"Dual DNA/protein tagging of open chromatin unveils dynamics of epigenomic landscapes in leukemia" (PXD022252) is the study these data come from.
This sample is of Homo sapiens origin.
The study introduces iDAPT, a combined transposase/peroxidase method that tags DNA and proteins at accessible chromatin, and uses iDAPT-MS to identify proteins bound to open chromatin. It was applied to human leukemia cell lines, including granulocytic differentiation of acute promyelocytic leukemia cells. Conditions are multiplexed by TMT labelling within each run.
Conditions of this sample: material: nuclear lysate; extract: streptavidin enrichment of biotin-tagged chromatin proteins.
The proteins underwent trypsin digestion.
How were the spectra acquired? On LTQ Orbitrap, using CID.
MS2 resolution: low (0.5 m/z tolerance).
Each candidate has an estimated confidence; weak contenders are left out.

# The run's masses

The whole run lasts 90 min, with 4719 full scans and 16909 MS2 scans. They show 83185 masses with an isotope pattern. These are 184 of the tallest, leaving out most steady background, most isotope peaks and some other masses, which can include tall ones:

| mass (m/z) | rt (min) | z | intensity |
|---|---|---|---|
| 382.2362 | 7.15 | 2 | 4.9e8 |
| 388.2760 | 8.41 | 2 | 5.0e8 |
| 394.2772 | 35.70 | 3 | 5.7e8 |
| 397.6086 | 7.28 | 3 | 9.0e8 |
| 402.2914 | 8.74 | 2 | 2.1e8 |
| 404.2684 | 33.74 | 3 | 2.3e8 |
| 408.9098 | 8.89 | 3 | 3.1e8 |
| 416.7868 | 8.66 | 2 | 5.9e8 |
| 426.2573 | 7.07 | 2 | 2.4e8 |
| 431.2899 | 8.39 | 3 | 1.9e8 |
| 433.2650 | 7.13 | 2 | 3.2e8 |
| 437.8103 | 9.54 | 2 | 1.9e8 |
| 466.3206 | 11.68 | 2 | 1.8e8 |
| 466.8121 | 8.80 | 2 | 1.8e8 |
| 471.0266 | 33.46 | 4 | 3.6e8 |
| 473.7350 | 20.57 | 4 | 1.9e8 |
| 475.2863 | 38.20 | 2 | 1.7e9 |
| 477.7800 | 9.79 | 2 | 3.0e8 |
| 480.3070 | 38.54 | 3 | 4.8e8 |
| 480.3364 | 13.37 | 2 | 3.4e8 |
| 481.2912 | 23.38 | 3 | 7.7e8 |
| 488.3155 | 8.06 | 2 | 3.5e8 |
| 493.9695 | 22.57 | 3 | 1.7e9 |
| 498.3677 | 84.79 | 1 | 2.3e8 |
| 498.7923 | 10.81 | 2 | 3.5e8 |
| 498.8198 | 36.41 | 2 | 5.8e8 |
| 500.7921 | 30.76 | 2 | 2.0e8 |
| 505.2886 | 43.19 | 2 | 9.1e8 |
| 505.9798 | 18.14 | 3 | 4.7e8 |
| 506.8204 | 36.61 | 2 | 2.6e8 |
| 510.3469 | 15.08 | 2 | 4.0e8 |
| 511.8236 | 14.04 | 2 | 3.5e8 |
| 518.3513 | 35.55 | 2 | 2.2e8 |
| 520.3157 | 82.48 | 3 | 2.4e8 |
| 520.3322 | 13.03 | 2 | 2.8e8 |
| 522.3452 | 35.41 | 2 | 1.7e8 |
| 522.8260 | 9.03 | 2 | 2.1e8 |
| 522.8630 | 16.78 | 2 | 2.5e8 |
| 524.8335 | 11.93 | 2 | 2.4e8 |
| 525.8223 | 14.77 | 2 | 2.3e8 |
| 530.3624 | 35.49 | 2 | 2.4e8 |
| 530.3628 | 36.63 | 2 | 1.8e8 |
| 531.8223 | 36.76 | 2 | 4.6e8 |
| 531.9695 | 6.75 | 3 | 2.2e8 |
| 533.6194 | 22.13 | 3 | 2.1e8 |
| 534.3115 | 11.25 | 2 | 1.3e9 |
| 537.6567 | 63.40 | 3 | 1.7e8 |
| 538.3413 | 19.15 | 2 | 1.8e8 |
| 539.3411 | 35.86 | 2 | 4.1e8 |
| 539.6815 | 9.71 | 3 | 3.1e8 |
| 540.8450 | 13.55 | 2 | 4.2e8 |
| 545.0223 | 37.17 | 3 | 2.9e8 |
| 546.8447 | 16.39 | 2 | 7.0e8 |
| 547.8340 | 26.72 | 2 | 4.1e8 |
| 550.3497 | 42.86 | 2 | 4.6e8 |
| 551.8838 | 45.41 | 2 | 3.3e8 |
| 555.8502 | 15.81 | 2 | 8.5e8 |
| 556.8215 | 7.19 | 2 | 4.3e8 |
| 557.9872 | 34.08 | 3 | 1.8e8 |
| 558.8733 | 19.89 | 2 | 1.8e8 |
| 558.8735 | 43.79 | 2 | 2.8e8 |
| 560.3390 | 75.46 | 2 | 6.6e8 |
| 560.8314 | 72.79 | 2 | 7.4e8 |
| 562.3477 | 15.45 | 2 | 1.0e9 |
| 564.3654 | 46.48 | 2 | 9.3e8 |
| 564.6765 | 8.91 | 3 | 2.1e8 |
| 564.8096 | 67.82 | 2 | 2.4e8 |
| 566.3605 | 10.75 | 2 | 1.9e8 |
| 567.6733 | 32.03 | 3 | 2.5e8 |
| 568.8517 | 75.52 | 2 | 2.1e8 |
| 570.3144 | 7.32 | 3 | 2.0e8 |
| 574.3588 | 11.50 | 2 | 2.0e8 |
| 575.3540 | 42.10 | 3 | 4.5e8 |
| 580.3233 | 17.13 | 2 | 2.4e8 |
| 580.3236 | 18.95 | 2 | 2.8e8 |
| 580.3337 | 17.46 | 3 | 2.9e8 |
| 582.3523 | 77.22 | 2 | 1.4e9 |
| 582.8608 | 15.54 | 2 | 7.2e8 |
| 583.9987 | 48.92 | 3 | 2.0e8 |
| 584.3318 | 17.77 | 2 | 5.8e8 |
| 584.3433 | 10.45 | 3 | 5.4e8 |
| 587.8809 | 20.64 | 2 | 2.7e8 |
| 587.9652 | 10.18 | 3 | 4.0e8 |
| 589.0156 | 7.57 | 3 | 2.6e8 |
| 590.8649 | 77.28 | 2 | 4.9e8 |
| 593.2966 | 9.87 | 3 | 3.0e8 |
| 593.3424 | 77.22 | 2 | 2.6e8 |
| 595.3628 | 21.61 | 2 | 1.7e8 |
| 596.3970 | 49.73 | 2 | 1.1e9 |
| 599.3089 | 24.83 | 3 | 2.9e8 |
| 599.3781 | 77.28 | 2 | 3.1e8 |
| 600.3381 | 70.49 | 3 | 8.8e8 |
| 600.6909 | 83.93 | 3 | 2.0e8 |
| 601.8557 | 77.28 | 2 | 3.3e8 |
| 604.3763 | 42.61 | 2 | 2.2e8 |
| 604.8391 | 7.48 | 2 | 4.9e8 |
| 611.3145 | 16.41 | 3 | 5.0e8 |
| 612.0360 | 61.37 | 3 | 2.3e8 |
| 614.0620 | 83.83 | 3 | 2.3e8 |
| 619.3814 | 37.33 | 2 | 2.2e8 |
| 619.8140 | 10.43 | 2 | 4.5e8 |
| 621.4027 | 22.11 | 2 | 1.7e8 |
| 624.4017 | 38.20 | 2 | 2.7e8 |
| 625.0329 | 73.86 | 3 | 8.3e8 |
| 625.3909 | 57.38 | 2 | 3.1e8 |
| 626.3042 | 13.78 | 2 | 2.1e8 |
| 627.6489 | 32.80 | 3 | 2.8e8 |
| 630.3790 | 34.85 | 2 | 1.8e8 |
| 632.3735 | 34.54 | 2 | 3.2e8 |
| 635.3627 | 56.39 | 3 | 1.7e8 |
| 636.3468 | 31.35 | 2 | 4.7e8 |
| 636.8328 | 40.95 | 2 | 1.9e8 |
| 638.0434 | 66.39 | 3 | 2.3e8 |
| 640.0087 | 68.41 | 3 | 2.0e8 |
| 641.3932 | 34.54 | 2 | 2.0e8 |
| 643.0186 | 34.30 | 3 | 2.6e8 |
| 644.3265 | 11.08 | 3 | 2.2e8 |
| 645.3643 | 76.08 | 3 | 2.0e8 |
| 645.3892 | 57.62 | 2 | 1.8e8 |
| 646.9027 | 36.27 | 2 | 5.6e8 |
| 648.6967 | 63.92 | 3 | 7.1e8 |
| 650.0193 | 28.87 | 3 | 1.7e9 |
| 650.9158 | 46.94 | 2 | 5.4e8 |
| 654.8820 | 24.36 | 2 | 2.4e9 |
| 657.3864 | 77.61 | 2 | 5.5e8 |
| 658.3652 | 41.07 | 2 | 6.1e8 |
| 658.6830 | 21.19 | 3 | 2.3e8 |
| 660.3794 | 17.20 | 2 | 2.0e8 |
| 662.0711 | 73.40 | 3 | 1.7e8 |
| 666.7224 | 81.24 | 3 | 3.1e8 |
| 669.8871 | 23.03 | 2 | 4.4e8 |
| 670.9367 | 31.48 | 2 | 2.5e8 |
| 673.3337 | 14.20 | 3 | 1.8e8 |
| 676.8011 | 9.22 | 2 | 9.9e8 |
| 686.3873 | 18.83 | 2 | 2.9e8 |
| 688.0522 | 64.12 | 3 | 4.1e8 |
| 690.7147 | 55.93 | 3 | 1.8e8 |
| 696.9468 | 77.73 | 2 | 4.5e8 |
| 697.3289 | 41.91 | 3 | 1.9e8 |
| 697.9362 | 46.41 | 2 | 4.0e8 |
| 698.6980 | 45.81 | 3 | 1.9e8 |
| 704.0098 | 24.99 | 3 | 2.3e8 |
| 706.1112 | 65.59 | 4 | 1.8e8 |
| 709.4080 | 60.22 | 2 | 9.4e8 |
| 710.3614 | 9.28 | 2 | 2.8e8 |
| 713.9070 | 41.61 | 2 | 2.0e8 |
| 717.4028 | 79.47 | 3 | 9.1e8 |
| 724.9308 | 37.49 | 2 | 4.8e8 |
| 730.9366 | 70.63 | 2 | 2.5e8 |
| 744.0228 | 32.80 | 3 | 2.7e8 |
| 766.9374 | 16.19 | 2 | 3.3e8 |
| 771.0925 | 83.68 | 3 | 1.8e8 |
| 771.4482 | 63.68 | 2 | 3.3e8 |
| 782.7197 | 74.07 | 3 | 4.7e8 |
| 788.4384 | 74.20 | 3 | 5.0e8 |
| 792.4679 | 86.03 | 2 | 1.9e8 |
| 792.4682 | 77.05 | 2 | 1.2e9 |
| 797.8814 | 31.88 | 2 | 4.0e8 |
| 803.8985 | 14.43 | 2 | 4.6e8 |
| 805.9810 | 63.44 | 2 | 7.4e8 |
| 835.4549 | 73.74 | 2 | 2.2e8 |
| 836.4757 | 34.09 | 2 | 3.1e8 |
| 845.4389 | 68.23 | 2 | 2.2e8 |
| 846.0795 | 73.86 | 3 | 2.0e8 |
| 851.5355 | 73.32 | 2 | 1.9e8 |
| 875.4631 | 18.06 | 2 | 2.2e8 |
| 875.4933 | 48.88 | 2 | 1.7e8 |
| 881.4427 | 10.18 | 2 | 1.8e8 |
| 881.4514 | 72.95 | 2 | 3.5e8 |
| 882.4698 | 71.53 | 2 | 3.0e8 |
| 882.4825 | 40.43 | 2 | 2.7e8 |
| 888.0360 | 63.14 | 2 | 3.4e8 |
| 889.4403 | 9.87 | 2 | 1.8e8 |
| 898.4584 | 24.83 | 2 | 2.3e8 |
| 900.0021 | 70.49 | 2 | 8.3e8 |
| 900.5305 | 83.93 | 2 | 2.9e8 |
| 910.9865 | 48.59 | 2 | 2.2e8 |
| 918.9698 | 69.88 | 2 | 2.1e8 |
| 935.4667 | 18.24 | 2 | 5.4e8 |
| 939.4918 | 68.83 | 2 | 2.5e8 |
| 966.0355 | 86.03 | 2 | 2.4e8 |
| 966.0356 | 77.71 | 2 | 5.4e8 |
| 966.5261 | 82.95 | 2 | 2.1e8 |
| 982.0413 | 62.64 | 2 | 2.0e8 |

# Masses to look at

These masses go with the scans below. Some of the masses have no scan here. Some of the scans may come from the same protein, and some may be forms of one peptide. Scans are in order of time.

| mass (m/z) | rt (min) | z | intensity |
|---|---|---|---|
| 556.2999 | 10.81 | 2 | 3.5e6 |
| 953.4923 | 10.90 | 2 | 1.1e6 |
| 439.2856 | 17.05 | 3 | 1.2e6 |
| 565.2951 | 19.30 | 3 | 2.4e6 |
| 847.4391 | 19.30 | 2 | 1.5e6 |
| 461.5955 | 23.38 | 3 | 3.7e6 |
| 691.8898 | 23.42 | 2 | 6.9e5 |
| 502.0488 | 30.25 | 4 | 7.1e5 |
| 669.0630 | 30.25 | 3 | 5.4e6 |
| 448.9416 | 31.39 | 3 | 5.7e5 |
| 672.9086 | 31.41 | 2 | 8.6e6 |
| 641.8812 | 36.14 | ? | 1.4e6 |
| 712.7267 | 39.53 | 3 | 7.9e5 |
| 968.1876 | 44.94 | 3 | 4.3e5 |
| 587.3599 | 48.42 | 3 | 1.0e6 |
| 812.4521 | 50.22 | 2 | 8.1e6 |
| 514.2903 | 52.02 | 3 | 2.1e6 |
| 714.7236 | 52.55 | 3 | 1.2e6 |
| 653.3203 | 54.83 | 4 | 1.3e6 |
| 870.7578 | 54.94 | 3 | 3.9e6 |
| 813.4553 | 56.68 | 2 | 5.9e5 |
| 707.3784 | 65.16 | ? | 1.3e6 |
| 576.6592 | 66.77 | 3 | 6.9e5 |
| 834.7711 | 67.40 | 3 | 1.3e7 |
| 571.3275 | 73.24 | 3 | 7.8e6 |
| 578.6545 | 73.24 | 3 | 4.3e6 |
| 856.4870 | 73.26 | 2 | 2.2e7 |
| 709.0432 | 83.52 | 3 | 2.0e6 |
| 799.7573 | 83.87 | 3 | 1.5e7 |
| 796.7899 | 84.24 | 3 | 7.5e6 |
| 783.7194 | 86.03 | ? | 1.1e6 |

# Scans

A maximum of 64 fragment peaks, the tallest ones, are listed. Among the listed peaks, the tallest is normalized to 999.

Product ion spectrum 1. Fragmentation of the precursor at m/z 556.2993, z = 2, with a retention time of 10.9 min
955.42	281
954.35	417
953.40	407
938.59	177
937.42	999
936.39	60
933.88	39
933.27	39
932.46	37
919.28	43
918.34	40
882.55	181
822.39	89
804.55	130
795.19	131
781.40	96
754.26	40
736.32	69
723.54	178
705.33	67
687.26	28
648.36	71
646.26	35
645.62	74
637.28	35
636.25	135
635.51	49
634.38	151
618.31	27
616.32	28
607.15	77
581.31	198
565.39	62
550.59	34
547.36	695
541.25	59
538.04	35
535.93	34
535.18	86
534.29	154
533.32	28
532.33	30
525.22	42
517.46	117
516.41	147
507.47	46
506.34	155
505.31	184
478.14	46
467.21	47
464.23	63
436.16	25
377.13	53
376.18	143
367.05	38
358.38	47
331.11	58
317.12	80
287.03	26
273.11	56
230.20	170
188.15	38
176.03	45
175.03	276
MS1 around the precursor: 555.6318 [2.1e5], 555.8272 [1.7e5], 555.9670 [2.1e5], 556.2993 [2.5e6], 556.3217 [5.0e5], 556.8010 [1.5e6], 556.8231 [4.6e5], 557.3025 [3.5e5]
Peak annotations: y1 +R = 175.03, y6 = 648.36, y7 +F = 795.19, b1 +(tmt)-S = 317.12, b2 +F = 464.23, b3 +T = 565.39, b4 +A = 636.25, b6 +SV = 822.39, b7 +D = 937.42, y2-NH3 = 273.11, b4-H2O = 618.31, b5-H2O = 705.33, a2 = 436.16, b4 iso1 = 637.28, b7 iso1 = 938.59
Ranked matches:
* (tmt)-SFTASVDR (confidence 99%)
Source protein: Nucleolar protein 11 (NOL11, Q9H8H0)

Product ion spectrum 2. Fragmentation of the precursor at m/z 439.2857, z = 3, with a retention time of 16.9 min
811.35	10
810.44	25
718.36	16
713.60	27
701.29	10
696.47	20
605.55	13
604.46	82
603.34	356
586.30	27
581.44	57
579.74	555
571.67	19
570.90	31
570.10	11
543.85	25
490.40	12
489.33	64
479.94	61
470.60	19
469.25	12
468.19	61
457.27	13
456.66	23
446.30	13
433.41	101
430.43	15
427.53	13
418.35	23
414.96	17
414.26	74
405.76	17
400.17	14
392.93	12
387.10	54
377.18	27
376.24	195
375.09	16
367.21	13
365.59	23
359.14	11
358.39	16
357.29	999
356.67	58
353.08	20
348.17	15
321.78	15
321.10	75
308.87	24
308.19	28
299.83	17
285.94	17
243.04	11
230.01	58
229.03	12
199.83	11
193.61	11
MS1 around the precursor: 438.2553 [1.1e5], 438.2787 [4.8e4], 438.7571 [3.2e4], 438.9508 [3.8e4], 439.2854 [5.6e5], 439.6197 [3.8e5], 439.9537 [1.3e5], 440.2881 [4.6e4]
Peak annotations: y1 +K(tmt) = 376.24, y2 +I = 489.33, y3 +N = 603.34, b4 = 713.60, b4++ = 357.29, b5++ +N = 414.26, y3-NH3 = 586.30, b3-NH3 = 581.44, b5-NH3 = 810.44, parent-H2O+++ = 433.41, y1 iso1 = 377.18, y2 iso1 = 490.40, y3 iso1 = 604.46, b5-NH3 iso1 = 811.35
Ranked matches:
* (tmt)-RVLDNIK(tmt) (confidence 99%)
Source protein: DNA-directed RNA polymerase III subunit RPC1 (POLR3A, O14802)

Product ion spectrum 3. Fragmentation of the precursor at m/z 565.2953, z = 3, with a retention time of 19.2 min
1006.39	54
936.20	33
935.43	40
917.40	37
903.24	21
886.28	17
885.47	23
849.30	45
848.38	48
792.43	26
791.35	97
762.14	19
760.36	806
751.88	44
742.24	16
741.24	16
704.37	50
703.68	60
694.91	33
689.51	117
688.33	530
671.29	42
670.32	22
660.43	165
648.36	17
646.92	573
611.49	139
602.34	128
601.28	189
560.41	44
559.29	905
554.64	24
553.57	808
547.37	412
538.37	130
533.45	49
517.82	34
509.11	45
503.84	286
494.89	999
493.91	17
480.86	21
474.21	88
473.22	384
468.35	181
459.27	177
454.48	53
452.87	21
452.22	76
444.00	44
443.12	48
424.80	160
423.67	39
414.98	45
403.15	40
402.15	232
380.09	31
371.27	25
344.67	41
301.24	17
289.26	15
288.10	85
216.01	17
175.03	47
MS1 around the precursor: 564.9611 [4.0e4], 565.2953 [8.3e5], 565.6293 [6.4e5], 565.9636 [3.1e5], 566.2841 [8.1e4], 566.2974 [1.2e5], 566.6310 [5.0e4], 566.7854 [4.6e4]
Peak annotations: y1 +R = 175.03, y2 +I = 288.10, y3 +N = 402.15, y4 +A = 473.22, y5 +Q = 601.28, y6 +S = 688.33, y6++ = 344.67, y7++ +A = 380.09, y8++ +S = 423.67, y9++ +G = 452.22, y10++ +M = 517.82, b4 = 660.43, b5 +M = 791.35, b6 +G = 848.38, b6++ = 424.80, b7 +S = 935.43, b7++ = 468.35, b8 +A = 1006.39, b8++ = 503.84, b9++ +S = 547.37, b10++ +Q = 611.49, b11++ +A = 646.92, b13++ +NI = 760.36, y6-H2O = 670.32, y6-NH3 = 671.29, b7-H2O = 917.40, b7-H2O++ = 459.27, b8-H2O++ = 494.89, b9-H2O++ = 538.37, b12-H2O++ = 694.91, parent-H2O+++ = 559.29, y3 iso1 = 403.15, y4 iso1 = 474.21, y6 iso1 = 689.51, b5 iso1 = 792.43
Ranked matches:
* (tmt)-ITSEMGSASQANIR (confidence 99%)
Source protein: HEAT repeat-containing protein 1 (HEATR1, Q9H583)

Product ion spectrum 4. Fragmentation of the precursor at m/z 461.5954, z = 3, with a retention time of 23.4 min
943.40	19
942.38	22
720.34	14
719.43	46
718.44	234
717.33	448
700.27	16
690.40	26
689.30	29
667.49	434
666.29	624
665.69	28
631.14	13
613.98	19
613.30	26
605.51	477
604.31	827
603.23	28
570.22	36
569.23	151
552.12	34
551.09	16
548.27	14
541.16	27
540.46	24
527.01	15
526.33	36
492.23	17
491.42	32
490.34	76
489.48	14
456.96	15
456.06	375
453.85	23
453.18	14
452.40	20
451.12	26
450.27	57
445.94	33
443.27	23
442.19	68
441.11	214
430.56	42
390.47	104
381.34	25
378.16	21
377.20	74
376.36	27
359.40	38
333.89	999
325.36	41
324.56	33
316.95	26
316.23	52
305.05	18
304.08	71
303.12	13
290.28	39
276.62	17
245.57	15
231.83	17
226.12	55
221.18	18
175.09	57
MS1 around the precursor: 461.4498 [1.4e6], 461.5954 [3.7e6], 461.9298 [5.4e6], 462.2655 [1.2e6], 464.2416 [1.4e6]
Peak annotations: y1 +R = 175.09, y2 +E = 304.08, y3 +H = 441.11, y4 +Q = 569.23, y5 +P = 666.29, y5++ = 333.89, y6++ +L = 390.47, b1 +(tmt)-F = 377.20, b2 +L = 490.34, b3 +N = 604.31, b4 +L = 717.33, b7++ +PQH = 540.46, b1 iso1 = 378.16, y3 iso1 = 442.19, b2 iso1 = 491.42, y4 iso1 = 570.22, b4 iso1 = 718.44
Ranked matches:
* (tmt)-FLNLPQHER (confidence 99%)
Source protein: DNA-binding protein SATB2 (SATB2, Q9UPW6)

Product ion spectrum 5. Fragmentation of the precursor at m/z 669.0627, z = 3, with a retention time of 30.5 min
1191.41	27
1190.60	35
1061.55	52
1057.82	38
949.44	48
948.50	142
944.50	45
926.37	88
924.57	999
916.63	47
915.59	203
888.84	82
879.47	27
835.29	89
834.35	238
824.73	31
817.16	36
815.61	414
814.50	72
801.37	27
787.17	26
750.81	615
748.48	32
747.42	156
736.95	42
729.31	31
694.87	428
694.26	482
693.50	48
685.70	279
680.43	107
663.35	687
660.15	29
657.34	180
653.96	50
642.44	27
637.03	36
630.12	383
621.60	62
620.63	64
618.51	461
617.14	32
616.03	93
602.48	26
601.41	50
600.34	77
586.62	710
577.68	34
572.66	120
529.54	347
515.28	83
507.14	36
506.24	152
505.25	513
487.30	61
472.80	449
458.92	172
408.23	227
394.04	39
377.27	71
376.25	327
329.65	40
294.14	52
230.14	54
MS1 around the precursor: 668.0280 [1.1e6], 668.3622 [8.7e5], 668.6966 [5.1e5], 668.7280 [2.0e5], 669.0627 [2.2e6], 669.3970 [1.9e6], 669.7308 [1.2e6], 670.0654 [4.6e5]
Peak annotations: y1 +K(tmt) = 376.25, y2 +E = 505.25, y3 +I = 618.51, y4 +E = 747.42, y5 +S = 834.35, y6 +N = 948.50, y7 +L = 1061.55, y8 +E = 1190.60, b3++ +(tmt)-K(tmt)VE = 408.23, b4 +E = 944.50, b4++ = 472.80, b5 +L = 1057.82, b5++ = 529.54, b6++ +N = 586.62, b7++ +S = 630.12, b8++ +E = 694.26, b9++ +I = 750.81, y2-H2O = 487.30, y3-H2O = 600.34, b3 or b10++ = 815.61, parent-H2O+++ = 663.35, y1 iso1 = 377.27, y2 iso1 = 506.24, y4 iso1 = 748.48, y5 iso1 = 835.29, y6 iso1 = 949.44, y8 iso1 = 1191.41
Ranked matches:
* (tmt)-K(tmt)VEELNSEIEK(tmt) (confidence 99%)
Source protein: CDK5 regulatory subunit-associated protein 2 (CDK5RAP2, Q96SN8)

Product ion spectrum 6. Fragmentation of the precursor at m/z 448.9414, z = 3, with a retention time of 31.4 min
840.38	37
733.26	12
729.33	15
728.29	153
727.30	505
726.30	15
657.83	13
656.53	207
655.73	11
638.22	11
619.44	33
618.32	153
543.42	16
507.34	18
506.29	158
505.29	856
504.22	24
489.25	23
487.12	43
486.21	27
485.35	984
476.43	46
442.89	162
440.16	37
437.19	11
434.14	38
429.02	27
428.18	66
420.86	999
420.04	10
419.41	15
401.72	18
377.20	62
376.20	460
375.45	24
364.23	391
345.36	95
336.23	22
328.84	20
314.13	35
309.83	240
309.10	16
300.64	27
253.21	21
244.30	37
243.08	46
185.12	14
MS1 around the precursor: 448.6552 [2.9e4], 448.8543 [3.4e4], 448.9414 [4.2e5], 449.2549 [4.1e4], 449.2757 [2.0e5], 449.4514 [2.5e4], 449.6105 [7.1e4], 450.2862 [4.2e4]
Peak annotations: y1 +K(tmt) = 376.20, y2 +E = 505.29, y2++ = 253.21, y3 +L = 618.32, y3++ = 309.83, y4++ +A = 345.36, b5 = 727.30, b5++ = 364.23, b6 +L = 840.38, b6++ = 420.86, b7++ +E = 485.35, y4-H2O++ = 336.23, a2 = 428.18, parent-H2O+++ = 442.89, y1 iso1 = 377.20, y2 iso1 = 506.29, y3 iso1 = 619.44, b5 iso1 = 728.29
Ranked matches:
* (tmt)-EPSIALEK(tmt) (confidence 99%)
Source protein: TBC1 domain family member 13 (TBC1D13, Q9NVG8)

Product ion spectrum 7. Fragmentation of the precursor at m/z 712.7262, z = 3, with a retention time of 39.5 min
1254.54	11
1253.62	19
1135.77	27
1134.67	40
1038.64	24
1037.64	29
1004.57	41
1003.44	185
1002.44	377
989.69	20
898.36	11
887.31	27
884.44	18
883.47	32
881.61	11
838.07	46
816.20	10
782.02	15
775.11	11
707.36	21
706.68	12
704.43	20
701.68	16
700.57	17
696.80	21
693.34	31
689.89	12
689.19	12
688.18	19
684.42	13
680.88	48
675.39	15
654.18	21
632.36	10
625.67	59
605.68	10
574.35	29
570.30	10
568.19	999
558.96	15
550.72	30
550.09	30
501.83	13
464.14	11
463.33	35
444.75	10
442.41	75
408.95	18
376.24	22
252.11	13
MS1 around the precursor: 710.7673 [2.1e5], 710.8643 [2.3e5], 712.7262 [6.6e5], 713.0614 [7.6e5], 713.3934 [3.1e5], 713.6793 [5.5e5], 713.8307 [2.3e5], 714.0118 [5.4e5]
Peak annotations: y1 +K(tmt) = 376.24, y2 +S = 463.33, y6 = 883.47, y6++ = 442.41, y8 +PG = 1037.64, y9 +P = 1134.67, y9++ = 568.19, y10++ +D = 625.67, b4 = 574.35, b9 = 1002.44, b10++ +P = 550.72, y2 iso1 = 464.14, y6 iso1 = 884.44, b9 iso1 = 1003.44, y8 iso1 = 1038.64, y9 iso1 = 1135.77
Ranked matches:
* (tmt)-DSAAGGQADPPGPPLLSK(tmt) (confidence 99%)
Source protein: AT-rich interactive domain-containing protein 1B (ARID1B, Q8NFD5)

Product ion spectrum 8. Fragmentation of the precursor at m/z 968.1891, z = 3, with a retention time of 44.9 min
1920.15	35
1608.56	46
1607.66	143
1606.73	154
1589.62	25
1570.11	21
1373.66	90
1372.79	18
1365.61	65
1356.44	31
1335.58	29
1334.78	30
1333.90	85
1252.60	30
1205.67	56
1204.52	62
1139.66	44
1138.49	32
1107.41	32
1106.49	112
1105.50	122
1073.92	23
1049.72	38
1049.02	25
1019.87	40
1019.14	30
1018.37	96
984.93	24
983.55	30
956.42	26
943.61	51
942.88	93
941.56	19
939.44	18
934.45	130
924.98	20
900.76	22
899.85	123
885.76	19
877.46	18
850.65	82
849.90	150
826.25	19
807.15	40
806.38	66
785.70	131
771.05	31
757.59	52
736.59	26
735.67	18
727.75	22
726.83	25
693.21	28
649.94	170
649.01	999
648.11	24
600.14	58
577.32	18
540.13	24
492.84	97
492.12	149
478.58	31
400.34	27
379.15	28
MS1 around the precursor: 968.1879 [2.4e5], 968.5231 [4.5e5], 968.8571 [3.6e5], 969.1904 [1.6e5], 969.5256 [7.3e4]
Peak annotations: y5 = 693.21, y6 +I = 806.38, y8 +PD = 1018.37, y9 +S = 1105.50, y10 +V = 1204.52, y11 +E = 1333.90, y14 +SSV = 1606.73, b2 +(tmt)-AV = 400.34, b3 +K(tmt) = 757.59, b3++ = 379.15, b5 +PE = 983.55, b5++ = 492.12, b8++ +PTN(deam) = 649.01, b11++ +SSV = 785.70, b12++ +E = 849.90, b13++ +V = 899.85, b14++ +S = 942.88, b16++ +PD = 1049.02, b9-H2O = 1365.61, b14-NH3++ or b14-H2O++ = 934.45, y10 iso1 = 1205.67, y11 iso1 = 1334.78, y14 iso1 = 1607.66
Ranked matches:
* (tmt)-AVK(tmt)PEPTN(deam)SSVEVSPDIYQQVR (confidence 95%)
Source protein: DNA-binding protein SATB2 (SATB2, Q9UPW6)

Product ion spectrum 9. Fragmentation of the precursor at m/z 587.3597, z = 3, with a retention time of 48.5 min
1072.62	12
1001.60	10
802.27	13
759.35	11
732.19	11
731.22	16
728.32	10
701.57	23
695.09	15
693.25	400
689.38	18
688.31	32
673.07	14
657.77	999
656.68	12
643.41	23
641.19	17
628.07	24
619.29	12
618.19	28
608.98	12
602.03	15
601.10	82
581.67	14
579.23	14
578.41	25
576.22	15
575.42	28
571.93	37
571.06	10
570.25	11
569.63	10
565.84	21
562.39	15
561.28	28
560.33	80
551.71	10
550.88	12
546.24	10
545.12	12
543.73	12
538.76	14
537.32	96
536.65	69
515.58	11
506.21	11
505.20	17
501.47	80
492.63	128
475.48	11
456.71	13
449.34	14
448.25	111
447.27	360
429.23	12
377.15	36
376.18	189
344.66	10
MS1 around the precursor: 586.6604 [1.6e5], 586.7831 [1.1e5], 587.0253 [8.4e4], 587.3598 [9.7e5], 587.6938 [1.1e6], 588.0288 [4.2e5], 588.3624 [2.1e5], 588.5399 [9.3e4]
Peak annotations: y1 +K(tmt) = 376.18, y2 +A = 447.27, y3 +I = 560.33, y4 +Q = 688.31, b8++ = 501.47, b9++ +A = 536.65, b10++ +Q = 601.10, b11++ +I = 657.77, b12++ +A = 693.25, b8-H2O++ or b8-NH3++ = 492.63, y1 iso1 = 377.15, y2 iso1 = 448.25, y3 iso1 = 561.28, y4 iso1 = 689.38
Ranked matches:
* (tmt)-GLQISTTAAQIAK(tmt) (confidence 99%)
Source protein: Adenomatous polyposis coli protein (APC, P25054)

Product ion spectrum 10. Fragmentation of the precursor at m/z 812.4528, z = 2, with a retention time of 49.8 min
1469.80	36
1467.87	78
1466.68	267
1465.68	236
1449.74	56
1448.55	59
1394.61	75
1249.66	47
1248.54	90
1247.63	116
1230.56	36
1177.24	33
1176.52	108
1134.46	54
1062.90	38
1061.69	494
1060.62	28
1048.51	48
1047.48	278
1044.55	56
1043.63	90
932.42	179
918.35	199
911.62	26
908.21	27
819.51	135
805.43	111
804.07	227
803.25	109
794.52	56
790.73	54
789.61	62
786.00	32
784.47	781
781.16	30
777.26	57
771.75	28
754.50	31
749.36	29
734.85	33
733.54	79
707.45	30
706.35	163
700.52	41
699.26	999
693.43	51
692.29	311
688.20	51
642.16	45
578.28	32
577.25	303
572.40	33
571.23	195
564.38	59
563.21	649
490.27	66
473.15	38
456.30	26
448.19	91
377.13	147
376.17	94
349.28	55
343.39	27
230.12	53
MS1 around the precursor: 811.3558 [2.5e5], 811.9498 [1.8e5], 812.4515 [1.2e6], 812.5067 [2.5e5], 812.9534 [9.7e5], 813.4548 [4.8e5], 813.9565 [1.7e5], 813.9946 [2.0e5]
Peak annotations: y1 +K(tmt) = 376.17, y2 +N = 490.27, y3 +S = 577.25, y4 +E = 706.35, y5 +L = 819.51, y6 +I = 932.42, y7 +E = 1061.69, y8 +D = 1176.52, y9 +A = 1247.63, b1 +(tmt)-F = 377.13, b2 +A = 448.19, b3 +D = 563.21, b4 +E = 692.29, b5 +I = 805.43, b6 +L = 918.35, b7 +E = 1047.48, b8 +S = 1134.46, y2-NH3 = 473.15, a1 = 349.28, parent-H2O++ = 803.25, b3 iso1 = 564.38, y3 iso1 = 578.28, b4 iso1 = 693.43, y4 iso1 = 707.45, b7 iso1 = 1048.51
Ranked matches:
* (tmt)-FADEILESNK(tmt) (confidence 99%)
Source protein: E3 ubiquitin-protein ligase listerin (LTN1, O94822)

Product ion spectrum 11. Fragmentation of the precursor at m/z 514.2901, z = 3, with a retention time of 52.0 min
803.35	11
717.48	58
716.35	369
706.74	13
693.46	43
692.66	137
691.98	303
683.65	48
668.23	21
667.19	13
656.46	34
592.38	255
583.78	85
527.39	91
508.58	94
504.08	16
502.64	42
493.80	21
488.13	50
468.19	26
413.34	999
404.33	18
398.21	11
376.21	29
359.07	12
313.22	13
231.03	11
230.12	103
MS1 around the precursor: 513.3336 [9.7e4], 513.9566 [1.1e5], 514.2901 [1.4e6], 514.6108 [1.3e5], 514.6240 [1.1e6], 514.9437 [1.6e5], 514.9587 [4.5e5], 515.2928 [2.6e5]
Peak annotations: nothing assigned
Ranked matches: no reliable match

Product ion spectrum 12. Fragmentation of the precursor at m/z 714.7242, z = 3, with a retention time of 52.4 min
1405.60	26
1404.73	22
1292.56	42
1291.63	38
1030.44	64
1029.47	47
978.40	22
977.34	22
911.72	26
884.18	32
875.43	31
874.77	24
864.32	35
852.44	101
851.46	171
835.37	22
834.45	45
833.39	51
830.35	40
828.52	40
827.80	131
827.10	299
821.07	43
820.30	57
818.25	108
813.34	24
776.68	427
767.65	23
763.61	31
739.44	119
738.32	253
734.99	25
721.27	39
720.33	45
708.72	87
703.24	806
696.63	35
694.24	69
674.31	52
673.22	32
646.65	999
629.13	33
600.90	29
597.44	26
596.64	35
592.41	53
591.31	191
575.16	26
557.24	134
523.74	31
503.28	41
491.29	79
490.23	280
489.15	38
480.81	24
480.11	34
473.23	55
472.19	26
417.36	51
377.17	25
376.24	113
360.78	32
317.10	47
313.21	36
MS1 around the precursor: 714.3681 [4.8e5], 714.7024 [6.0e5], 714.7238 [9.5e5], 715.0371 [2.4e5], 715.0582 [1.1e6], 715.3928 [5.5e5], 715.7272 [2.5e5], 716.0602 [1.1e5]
Peak annotations: y1 +K(tmt) = 376.24, y2 +N = 490.23, y3 +T = 591.31, y4 +F = 738.32, y5 +I = 851.46, b1 +(tmt)-S = 317.10, b7 = 830.35, b8 +F = 977.34, b8++ = 489.15, b11 +SQV = 1291.63, b11++ = 646.65, b12 +I = 1404.73, b12++ = 703.24, b13++ +F = 776.68, b14++ +T = 827.10, b7-NH3 = 813.34, b9-H2O++ = 523.74, b14-H2O++ or b14-NH3++ = 818.25, parent-H2O+++ = 708.72, y1 iso1 = 377.17, y2 iso1 = 491.29, y3 iso1 = 592.41, y4 iso1 = 739.44, y5 iso1 = 852.44
Ranked matches:
* (tmt)-SPSQGGSFSQVIFTNK(tmt) (confidence 99%)
Source protein: Zinc finger protein 397 (ZNF397, Q8NF99)

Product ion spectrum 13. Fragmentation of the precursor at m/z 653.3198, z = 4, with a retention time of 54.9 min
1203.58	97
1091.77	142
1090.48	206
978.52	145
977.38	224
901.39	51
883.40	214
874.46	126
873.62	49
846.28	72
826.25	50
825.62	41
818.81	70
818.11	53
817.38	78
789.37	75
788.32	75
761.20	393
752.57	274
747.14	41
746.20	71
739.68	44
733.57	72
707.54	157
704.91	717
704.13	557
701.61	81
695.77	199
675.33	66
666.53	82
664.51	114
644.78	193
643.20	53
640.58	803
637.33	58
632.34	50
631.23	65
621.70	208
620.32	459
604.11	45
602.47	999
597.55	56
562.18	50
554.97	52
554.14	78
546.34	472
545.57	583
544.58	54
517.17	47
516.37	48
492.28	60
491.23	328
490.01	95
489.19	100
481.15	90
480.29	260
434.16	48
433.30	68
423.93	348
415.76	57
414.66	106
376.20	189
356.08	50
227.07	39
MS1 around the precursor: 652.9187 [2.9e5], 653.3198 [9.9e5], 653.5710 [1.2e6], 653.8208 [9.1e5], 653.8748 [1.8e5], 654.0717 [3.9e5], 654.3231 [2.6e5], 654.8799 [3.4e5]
Peak annotations: y1 +K(tmt) = 376.20, y2 +D = 491.23, y3 +E = 620.32, y5 +PE = 846.28, y5++ = 423.93, y9++ = 640.58, y10++ +Q = 704.13, y11++ +L = 761.20, b6 = 977.38, b6++ = 489.19, b7 +I = 1090.48, b8 +L = 1203.58, b8++ = 602.47, b9++ +Q = 666.53, b11++ +N(deam)G = 752.57, b13++ +FN = 883.40, y9-H2O++ = 631.23, y10-NH3++ or y10-H2O++ = 695.77, y2 iso1 = 492.28, b6 iso1 = 978.52
Ranked matches:
* (tmt)-MEEQTEILQN(deam)GFNPEEDK(tmt) (confidence 85%)
* (tmt)-MEEQTEILQNGFN(deam)PEEDK(tmt) (confidence 10%)
Source protein: Nucleolar protein 11 (NOL11, Q9H8H0)

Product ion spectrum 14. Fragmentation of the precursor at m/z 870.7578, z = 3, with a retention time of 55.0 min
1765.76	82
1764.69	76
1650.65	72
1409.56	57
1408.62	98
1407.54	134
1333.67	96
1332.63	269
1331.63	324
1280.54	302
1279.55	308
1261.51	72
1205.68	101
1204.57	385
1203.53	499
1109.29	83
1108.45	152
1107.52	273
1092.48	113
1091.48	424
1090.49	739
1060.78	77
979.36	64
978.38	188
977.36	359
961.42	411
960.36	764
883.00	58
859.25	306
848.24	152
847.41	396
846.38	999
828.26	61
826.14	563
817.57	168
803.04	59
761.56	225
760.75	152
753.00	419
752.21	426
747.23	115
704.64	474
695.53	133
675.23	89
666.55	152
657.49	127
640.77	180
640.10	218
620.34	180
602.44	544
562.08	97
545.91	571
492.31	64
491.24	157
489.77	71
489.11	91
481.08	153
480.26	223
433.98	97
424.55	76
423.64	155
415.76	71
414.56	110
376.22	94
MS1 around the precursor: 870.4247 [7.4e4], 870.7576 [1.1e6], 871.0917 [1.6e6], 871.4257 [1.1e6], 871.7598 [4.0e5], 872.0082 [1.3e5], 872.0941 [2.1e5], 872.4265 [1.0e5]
Same neutral mass as scan 13, at another charge and at about the same time. Shared peaks include scan 13's b13++, y1, y2, y3, y5, y5++, y9++ and y11++.
Peak annotations: y1 +K(tmt) = 376.22, y2 +D = 491.24, y3 +E = 620.34, y5 +PE = 846.38, y5++ = 423.64, y6 +N = 960.36, y7 +F = 1107.52, y9 +N(deam)G = 1279.55, y9++ = 640.10, y10 +Q = 1407.54, y10++ = 704.64, y11++ +L = 760.75, y12++ +I = 817.57, b4 = 747.23, b6 +TE = 977.36, b7 +I = 1090.49, b7++ = 545.91, b8 +L = 1203.53, b8++ = 602.44, b9 +Q = 1331.63, b9++ = 666.55, b11++ +N(deam)G = 752.21, b12 +F = 1650.65, b12++ = 826.14, b13 +N = 1764.69, b13++ = 883.00, y5-H2O = 828.26, y9-H2O = 1261.51, y10-H2O++ = 695.53, b9-H2O++ = 657.49, y2 iso1 = 492.31, y5 iso1 = 847.41, y6 iso1 = 961.42, b6 iso1 = 978.38, b7 iso1 = 1091.48, y7 iso1 = 1108.45, b8 iso1 = 1204.57, y9 iso1 = 1280.54, b9 iso1 = 1332.63, y10 iso1 = 1408.62, b13 iso1 = 1765.76
Ranked matches:
* (tmt)-MEEQTEILQN(deam)GFNPEEDK(tmt) (confidence 70%)
* (tmt)-MEEQTEILQNGFN(deam)PEEDK(tmt) (confidence 20%)
Source protein: Nucleolar protein 11 (NOL11, Q9H8H0)

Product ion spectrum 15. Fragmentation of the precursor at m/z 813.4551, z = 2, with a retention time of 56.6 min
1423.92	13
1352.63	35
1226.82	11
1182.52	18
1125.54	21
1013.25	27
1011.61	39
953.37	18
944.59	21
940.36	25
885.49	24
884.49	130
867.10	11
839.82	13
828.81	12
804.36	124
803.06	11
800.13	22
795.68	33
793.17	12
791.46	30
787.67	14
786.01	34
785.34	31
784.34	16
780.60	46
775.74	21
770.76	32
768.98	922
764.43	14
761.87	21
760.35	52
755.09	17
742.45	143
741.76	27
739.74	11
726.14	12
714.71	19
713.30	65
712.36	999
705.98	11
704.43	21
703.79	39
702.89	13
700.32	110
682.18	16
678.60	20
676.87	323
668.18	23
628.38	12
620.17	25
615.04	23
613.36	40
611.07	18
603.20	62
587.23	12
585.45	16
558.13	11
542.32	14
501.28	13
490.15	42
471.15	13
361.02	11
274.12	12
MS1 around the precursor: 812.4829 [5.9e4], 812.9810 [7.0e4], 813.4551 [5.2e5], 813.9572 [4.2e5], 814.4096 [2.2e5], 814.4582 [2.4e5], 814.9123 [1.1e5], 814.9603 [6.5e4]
Peak annotations: y10 = 884.49, b5 = 613.36, b6 +E = 742.45, b8 +PT = 940.36, b9 +A = 1011.61, b10 +N = 1125.54, b13 +GGL = 1352.63, parent-H2O++ = 804.36, y10 iso1 = 885.49
Ranked matches:
* (tmt)-GLAAAEPTANGGLALA (confidence 99%)
Source protein: Neutral amino acid transporter B(0) (SLC1A5, Q15758)

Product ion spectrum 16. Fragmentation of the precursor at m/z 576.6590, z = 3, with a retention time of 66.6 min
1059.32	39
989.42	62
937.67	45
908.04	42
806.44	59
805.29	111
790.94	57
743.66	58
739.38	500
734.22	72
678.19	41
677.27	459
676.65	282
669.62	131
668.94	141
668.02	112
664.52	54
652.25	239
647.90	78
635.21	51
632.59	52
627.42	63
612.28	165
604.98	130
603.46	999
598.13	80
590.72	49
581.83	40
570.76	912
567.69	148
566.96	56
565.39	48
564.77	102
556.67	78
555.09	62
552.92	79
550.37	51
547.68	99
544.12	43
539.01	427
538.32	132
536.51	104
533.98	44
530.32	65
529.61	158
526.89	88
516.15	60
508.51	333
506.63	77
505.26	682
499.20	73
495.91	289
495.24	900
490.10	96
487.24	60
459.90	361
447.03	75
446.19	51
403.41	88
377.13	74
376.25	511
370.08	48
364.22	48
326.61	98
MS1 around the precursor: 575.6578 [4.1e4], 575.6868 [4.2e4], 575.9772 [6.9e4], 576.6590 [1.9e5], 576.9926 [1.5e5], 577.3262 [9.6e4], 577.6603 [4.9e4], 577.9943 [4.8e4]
Peak annotations: y1 +K(tmt) = 376.25, y2 +E = 505.26, y3 +F = 652.25, y3++ = 326.61, y4 +S = 739.38, b2 +(tmt)-ES = 446.19, b5 +VLM(ox) = 805.29, b5++ = 403.41, b6++ +L = 459.90, b7 +A = 989.42, b7++ = 495.24, b8++ +S = 539.01, b9++ +F = 612.28, b10++ +E = 677.27, y2-H2O = 487.24, y7-H2O++ = 526.89, b9-H2O++ = 603.46, b10-H2O++ = 668.02, parent-H2O+++ = 570.76, y1 iso1 = 377.13, b5 iso1 = 806.44
Ranked matches:
* (tmt)-ESVLM(ox)LASFEK(tmt) (confidence 99%)
Source protein: DNA-directed RNA polymerase III subunit RPC1 (POLR3A, O14802)

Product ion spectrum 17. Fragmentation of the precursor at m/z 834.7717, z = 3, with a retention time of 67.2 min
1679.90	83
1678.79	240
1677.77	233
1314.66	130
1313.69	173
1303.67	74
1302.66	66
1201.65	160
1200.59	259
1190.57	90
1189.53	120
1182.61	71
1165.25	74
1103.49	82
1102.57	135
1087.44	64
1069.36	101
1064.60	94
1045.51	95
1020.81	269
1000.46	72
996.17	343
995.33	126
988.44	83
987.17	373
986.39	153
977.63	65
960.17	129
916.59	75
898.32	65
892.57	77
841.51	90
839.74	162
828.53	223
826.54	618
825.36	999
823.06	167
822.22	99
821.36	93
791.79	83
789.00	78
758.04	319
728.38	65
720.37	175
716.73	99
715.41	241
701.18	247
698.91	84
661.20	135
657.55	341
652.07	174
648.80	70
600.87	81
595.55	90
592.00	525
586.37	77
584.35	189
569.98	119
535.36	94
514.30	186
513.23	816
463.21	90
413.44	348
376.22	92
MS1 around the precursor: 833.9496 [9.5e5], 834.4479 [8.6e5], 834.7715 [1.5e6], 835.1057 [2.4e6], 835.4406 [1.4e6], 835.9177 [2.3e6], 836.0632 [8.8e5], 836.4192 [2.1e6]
Peak annotations: y4 = 513.23, y5 +A = 584.35, y7 +GS = 728.38, y8 +P = 825.36, y8++ = 413.44, y9 +Y = 988.44, y10 +G = 1045.51, y11 +G = 1102.57, y12 +S = 1189.53, y12++ = 595.55, y13 +L = 1302.66, y13++ = 652.07, b3 +(tmt)-ENL = 586.37, b4 +E = 715.41, b5 +L = 828.53, b7 +N(deam)G = 1000.46, b8 +S = 1087.44, b9 +I = 1200.59, b9++ = 600.87, b10 +L = 1313.69, b10++ = 657.55, b11++ +S = 701.18, b13++ +GG = 758.04, b14 +Y = 1677.77, b14++ = 839.74, b16++ +PG = 916.59, b17++ +S = 960.17, b18++ +A = 995.33, b9-H2O = 1182.61, b12-H2O++ = 720.37, b18-H2O++ = 986.39, y4 iso1 = 514.30, y8 iso1 = 826.54, y11 iso1 = 1103.49, y12 iso1 = 1190.57, b9 iso1 = 1201.65, b10 iso1 = 1314.66, b14 iso1 = 1678.79
Ranked matches:
* (tmt)-ENLELN(deam)GSILSGGYPGSAPLQR (confidence 95%)
Source protein: Protein regulator of cytokinesis 1 (PRC1, O43663)

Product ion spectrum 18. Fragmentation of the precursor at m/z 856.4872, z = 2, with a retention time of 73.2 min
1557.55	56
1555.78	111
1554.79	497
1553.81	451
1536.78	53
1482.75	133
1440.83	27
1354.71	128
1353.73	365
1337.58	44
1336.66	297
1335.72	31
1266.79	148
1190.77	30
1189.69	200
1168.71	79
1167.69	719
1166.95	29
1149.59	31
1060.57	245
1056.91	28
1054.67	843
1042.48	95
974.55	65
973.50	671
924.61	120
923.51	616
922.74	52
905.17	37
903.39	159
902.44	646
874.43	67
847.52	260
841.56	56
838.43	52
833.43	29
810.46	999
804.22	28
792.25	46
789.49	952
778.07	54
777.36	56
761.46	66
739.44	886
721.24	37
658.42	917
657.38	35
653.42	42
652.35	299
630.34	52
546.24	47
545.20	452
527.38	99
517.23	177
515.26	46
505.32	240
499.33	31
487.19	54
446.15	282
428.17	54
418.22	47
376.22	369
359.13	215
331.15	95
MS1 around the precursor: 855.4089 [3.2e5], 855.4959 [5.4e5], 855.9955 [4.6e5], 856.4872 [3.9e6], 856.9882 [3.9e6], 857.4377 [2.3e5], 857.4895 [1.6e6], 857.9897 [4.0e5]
Against scan 16, the neutral mass is about 16.00 Da lighter. The peaks in common include scan 16's b2, y1, y2, y3 and y4. Moved by the same mass: scan 16's b5 to 789.49, b7 to 973.50.
Peak annotations: y1 +K(tmt) = 376.22, y2 +E = 505.32, y3 +F = 652.35, y4 +S = 739.44, y5 +A = 810.46, y6 +L = 923.51, y7 +M = 1054.67, y8 +L = 1167.69, y9 +V = 1266.79, y10 +S = 1353.73, b1 +(tmt)-E = 359.13, b2 +S = 446.15, b3 +V = 545.20, b4 +L = 658.42, b5 +M = 789.49, b6 +L = 902.44, b7 +A = 973.50, b8 +S = 1060.57, b10 +FE = 1336.66, y2-H2O = 487.19, y8-H2O = 1149.59, y10-H2O = 1335.72, b2-H2O = 428.17, b3-H2O = 527.38, b8-H2O = 1042.48, b9-H2O = 1189.69, a1 = 331.15, a2 = 418.22, a3 = 517.23, a4 = 630.34, a5 = 761.46, a6 = 874.43, parent-H2O++ = 847.52, b3 iso1 = 546.24, y3 iso1 = 653.42, b6 iso1 = 903.39, y6 iso1 = 924.61, b7 iso1 = 974.55, y8 iso1 = 1168.71, b9-H2O iso1 = 1190.77, b10 iso1 = 1337.58, y10 iso1 = 1354.71
Ranked matches:
* (tmt)-ESVLMLASFEK(tmt) (confidence 99%)
Source protein: DNA-directed RNA polymerase III subunit RPC1 (POLR3A, O14802)

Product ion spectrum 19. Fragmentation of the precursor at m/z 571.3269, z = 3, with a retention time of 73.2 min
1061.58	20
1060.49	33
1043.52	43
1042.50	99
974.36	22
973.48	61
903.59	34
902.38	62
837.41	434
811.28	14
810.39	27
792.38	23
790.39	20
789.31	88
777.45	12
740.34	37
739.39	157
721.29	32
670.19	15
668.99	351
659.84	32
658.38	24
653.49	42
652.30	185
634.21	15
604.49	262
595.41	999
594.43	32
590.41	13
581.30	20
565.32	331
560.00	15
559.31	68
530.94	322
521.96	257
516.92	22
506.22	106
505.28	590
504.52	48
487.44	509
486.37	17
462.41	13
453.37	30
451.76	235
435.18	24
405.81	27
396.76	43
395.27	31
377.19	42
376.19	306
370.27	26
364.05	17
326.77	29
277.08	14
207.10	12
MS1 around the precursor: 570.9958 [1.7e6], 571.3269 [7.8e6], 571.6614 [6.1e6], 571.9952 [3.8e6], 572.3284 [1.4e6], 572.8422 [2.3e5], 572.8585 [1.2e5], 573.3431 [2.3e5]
Same neutral mass as scan 18, at another charge and at about the same time. The peaks in common include scan 18's b6, b7, b8, y1, y2, y3, y4 and y5.
Peak annotations: y1 +K(tmt) = 376.19, y2 +E = 505.28, y3 +F = 652.30, y3++ = 326.77, y4 +S = 739.39, y4++ = 370.27, y5 +A = 810.39, y5++ = 405.81, b4 = 658.38, b5 +M = 789.31, b5++ = 395.27, b6 +L = 902.38, b6++ = 451.76, b7 +A = 973.48, b7++ = 487.44, b8 +S = 1060.49, b8++ = 530.94, b9++ +F = 604.49, b10++ +E = 668.99, y4-H2O = 721.29, y5-H2O = 792.38, y5-H2O++ = 396.76, y6-H2O++ = 453.37, b8-H2O = 1042.50, b8-H2O++ = 521.96, b9-H2O++ = 595.41, b10-H2O++ = 659.84, parent-H2O+++ = 565.32, y1 iso1 = 377.19, y2 iso1 = 506.22, y3 iso1 = 653.49, y4 iso1 = 740.34, b5 iso1 = 790.39, y5 iso1 = 811.28, b7 iso1 = 974.36, b8-H2O iso1 = 1043.52, b8 iso1 = 1061.58
Ranked matches:
* (tmt)-ESVLMLASFEK(tmt) (confidence 99%)
Source protein: DNA-directed RNA polymerase III subunit RPC1 (POLR3A, O14802)

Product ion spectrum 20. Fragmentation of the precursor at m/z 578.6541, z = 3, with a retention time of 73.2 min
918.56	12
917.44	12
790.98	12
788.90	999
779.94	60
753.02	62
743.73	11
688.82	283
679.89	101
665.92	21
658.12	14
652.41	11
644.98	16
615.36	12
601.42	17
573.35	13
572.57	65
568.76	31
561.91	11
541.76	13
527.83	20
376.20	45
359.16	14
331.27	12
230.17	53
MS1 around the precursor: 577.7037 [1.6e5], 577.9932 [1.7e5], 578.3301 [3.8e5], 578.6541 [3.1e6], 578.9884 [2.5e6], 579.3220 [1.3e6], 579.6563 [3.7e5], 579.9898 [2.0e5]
Peak annotations: y1 +K(tmt) = 376.20, y10++ = 688.82, b10++ = 679.89, parent-H2O+++ = 572.57
Ranked matches:
* (tmt)-ESVLMLASFEK(tmt) and a sodium ion in place of a proton (+21.982 Da), position not fixed by the fragments (confidence 30%)
Source protein: DNA-directed RNA polymerase III subunit RPC1 (POLR3A, O14802), if the peptide is right

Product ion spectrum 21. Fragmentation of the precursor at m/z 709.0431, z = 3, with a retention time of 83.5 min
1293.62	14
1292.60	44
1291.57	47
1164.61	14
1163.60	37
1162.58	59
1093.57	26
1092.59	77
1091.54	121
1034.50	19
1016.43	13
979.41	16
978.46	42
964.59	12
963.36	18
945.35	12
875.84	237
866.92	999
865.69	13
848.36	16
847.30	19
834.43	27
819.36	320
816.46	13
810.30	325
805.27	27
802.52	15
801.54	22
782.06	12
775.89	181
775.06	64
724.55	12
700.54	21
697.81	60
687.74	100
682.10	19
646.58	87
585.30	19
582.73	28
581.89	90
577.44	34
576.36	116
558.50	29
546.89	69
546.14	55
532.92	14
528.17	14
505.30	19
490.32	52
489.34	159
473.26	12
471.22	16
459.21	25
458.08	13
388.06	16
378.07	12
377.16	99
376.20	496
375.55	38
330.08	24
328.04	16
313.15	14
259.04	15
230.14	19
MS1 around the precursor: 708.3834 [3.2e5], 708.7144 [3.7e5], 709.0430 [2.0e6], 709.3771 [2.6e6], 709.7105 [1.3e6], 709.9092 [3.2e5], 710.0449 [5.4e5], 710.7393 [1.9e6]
Peak annotations: y1 +K(tmt) = 376.20, y2 +L = 489.34, y3 +S = 576.36, y5 +EE = 834.43, y7 +AE = 1034.50, b4 = 700.54, b6 +M(ox)M = 978.46, b7 +I = 1091.54, b8 +A = 1162.58, b8++ = 581.89, b9 +E = 1291.57, b9++ = 646.58, b12++ +EES = 819.36, b13++ +L = 875.84, y3-H2O = 558.50, b13-H2O++ = 866.92, b12-H2O++ or b12-NH3++ = 810.30, y1 iso1 = 377.16, y2 iso1 = 490.32, y3 iso1 = 577.44, b6 iso1 = 979.41, b7 iso1 = 1092.59, b8 iso1 = 1163.60, b9 iso1 = 1292.60
Ranked matches:
* (tmt)-ELLDM(ox)MIAEEESLK(tmt) (confidence 90%)
* (tmt)-ELLDMM(ox)IAEEESLK(tmt) (confidence 10%)
Source protein: Protein regulator of cytokinesis 1 (PRC1, O43663)

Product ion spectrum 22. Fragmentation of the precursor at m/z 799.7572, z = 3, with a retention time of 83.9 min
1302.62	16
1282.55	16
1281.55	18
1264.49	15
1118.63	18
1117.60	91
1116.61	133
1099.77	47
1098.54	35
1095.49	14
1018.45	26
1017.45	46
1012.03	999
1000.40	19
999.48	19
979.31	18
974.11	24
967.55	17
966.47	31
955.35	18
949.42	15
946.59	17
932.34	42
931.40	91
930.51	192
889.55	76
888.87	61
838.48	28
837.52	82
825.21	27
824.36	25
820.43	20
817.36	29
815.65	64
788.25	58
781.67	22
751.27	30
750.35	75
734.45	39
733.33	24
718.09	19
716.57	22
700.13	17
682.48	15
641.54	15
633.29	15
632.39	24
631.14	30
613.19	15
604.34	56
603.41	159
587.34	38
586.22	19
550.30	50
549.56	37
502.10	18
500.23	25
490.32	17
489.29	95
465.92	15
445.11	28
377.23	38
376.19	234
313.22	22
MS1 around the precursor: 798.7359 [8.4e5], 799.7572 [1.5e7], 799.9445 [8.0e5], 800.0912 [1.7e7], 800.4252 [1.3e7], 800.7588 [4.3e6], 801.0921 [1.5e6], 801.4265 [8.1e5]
Peak annotations: y1 +K(tmt) = 376.19, y2 +L = 489.29, y3 +N = 603.41, y4 +F = 750.35, y5 +S = 837.52, y6 +E = 966.47, y11++ = 734.45, b5 = 817.36, b6 +I = 930.51, b7 +S = 1017.45, b8 +V = 1116.61, b9++ +G = 587.34, b10 +E = 1302.62, b11++ +E = 716.57, b13++ +ES = 824.36, y4-NH3 = 733.33, y5-NH3 = 820.43, b8-H2O = 1098.54, b14-H2O++ = 888.87, y1 iso1 = 377.23, y2 iso1 = 490.32, y3 iso1 = 604.34, y4 iso1 = 751.27, y5 iso1 = 838.48, b6 iso1 = 931.40, y6 iso1 = 967.55, b7 iso1 = 1018.45, b8 iso1 = 1117.60
Ranked matches:
* (tmt)-MVEDLISVGEEESFNLK(tmt) (confidence 99%)
Source protein: HEAT repeat-containing protein 1 (HEATR1, Q9H583)

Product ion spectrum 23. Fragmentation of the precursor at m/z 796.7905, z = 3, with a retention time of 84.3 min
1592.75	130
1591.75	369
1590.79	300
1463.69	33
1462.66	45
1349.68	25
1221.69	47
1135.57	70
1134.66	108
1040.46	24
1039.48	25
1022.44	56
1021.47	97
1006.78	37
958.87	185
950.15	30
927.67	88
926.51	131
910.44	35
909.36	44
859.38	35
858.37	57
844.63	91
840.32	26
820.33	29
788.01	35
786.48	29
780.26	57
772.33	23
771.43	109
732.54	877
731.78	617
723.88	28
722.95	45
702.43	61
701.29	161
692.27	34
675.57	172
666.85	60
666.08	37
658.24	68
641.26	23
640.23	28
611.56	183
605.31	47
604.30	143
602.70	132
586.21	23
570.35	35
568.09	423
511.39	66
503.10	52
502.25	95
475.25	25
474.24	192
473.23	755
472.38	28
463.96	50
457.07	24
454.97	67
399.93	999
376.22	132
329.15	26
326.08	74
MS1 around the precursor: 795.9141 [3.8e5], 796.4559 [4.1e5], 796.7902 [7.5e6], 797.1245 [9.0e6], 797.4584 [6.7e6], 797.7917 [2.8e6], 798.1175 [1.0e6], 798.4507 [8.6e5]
Peak annotations: y1 +K(tmt) = 376.22, y2 +P = 473.23, y3 +M = 604.30, y4 +P = 701.29, y5++ +P = 399.93, y6 +Q = 926.51, y7 +L = 1039.48, b4 = 658.24, b5 +L = 771.43, b6 +S = 858.37, b7 +Y = 1021.47, b8 +L = 1134.66, b8++ = 568.09, b9 +S = 1221.69, b9++ = 611.56, b10 +Q = 1349.68, b11 +L = 1462.66, b11++ = 731.78, b12 +Q = 1590.79, b13++ +P = 844.63, b15++ +PM = 958.87, y3-H2O = 586.21, y6-NH3 = 909.36, b4-H2O = 640.23, b11-H2O++ = 722.95, b9-H2O++ or b9-NH3++ = 602.70, b10++ or y10-H2O++ = 675.57, y2 iso1 = 474.24, y3 iso1 = 605.31, y4 iso1 = 702.43, b5 iso1 = 772.33, b6 iso1 = 859.38, y6 iso1 = 927.67, b8 iso1 = 1135.57, b11 iso1 = 1463.69, b12 iso1 = 1591.75
Ranked matches:
* (tmt)-DLSILSYLSQLQPPMPK(tmt) (confidence 99%)
Source protein: Polynucleotide 5'-hydroxyl-kinase NOL9 (NOL9, Q5SY16)

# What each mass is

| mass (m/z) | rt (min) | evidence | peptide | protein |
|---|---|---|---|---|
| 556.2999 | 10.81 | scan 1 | (tmt)-SFTASVDR | NOL11 |
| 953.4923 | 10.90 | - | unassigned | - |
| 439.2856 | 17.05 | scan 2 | (tmt)-RVLDNIK(tmt) | POLR3A |
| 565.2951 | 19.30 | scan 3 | (tmt)-ITSEMGSASQANIR | HEATR1 |
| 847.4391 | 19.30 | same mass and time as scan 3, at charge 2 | (tmt)-ITSEMGSASQANIR | HEATR1 |
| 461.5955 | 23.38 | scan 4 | (tmt)-FLNLPQHER | SATB2 |
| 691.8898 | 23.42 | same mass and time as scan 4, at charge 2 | (tmt)-FLNLPQHER | SATB2 |
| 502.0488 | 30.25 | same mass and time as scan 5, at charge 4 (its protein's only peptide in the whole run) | (tmt)-K(tmt)VEELNSEIEK(tmt) | CDK5RAP2 (rests on one peptide) |
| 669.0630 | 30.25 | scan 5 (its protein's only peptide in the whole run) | (tmt)-K(tmt)VEELNSEIEK(tmt) | CDK5RAP2 (rests on one peptide) |
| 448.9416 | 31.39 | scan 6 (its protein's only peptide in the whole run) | (tmt)-EPSIALEK(tmt) | TBC1D13 (rests on one peptide) |
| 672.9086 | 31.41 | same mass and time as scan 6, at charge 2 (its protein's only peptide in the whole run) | (tmt)-EPSIALEK(tmt) | TBC1D13 (rests on one peptide) |
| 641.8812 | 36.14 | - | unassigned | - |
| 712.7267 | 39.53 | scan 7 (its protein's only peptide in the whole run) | (tmt)-DSAAGGQADPPGPPLLSK(tmt) | ARID1B (rests on one peptide) |
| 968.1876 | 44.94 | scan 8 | (tmt)-AVK(tmt)PEPTN(deam)SSVEVSPDIYQQVR | SATB2 |
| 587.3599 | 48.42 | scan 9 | (tmt)-GLQISTTAAQIAK(tmt) | APC |
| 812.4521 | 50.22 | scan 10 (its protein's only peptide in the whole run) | (tmt)-FADEILESNK(tmt) | LTN1 (rests on one peptide) |
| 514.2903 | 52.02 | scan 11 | unassigned | - |
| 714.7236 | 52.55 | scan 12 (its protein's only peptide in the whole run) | (tmt)-SPSQGGSFSQVIFTNK(tmt) | ZNF397 (rests on one peptide) |
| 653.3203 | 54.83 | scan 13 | (tmt)-MEEQTEILQN(deam)GFNPEEDK(tmt) (site uncertain) | NOL11 |
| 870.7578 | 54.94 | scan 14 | (tmt)-MEEQTEILQN(deam)GFNPEEDK(tmt) (site uncertain) | NOL11 |
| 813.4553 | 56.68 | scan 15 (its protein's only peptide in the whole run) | (tmt)-GLAAAEPTANGGLALA | SLC1A5 (rests on one peptide) |
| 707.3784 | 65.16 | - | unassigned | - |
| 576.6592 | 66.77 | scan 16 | (tmt)-ESVLM(ox)LASFEK(tmt) | POLR3A |
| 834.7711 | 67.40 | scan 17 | (tmt)-ENLELN(deam)GSILSGGYPGSAPLQR | PRC1 |
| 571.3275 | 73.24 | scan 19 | (tmt)-ESVLMLASFEK(tmt) | POLR3A |
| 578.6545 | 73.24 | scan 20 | (tmt)-ESVLMLASFEK(tmt) plus a sodium ion in place of a proton (+21.982 Da), site not determined (only a guess) | POLR3A, if the peptide is right |
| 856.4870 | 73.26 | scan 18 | (tmt)-ESVLMLASFEK(tmt) | POLR3A |
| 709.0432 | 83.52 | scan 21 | (tmt)-ELLDM(ox)MIAEEESLK(tmt) (site uncertain) | PRC1 |
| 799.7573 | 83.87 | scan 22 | (tmt)-MVEDLISVGEEESFNLK(tmt) | HEATR1 |
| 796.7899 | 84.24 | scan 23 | (tmt)-DLSILSYLSQLQPPMPK(tmt) | NOL9 |
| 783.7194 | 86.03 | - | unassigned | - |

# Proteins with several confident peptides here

- Scans 1, 13 and 14: 2 peptides of Nucleolar protein 11 (NOL11, Q9H8H0). These scans cover residues 206-213 and 539-556 of its 719 residues.
- Scans 2, 16, 18 and 19: 2 peptides of DNA-directed RNA polymerase III subunit RPC1 (POLR3A, O14802). These scans cover residues 923-929 and 1313-1323 of its 1390 residues. Scan 20 may belong here too.
- Scans 3 and 22: 2 peptides of HEAT repeat-containing protein 1 (HEATR1, Q9H583). These scans cover residues 683-699 and 1792-1805 of its 2144 residues.
- Scans 4 and 8: 2 peptides of DNA-binding protein SATB2 (SATB2, Q9UPW6). These scans cover residues 348-369 and 544-552 of its 733 residues.
- Scans 17 and 21: 2 peptides of Protein regulator of cytokinesis 1 (PRC1, O43663). These scans cover residues 49-62 and 547-568 of its 620 residues.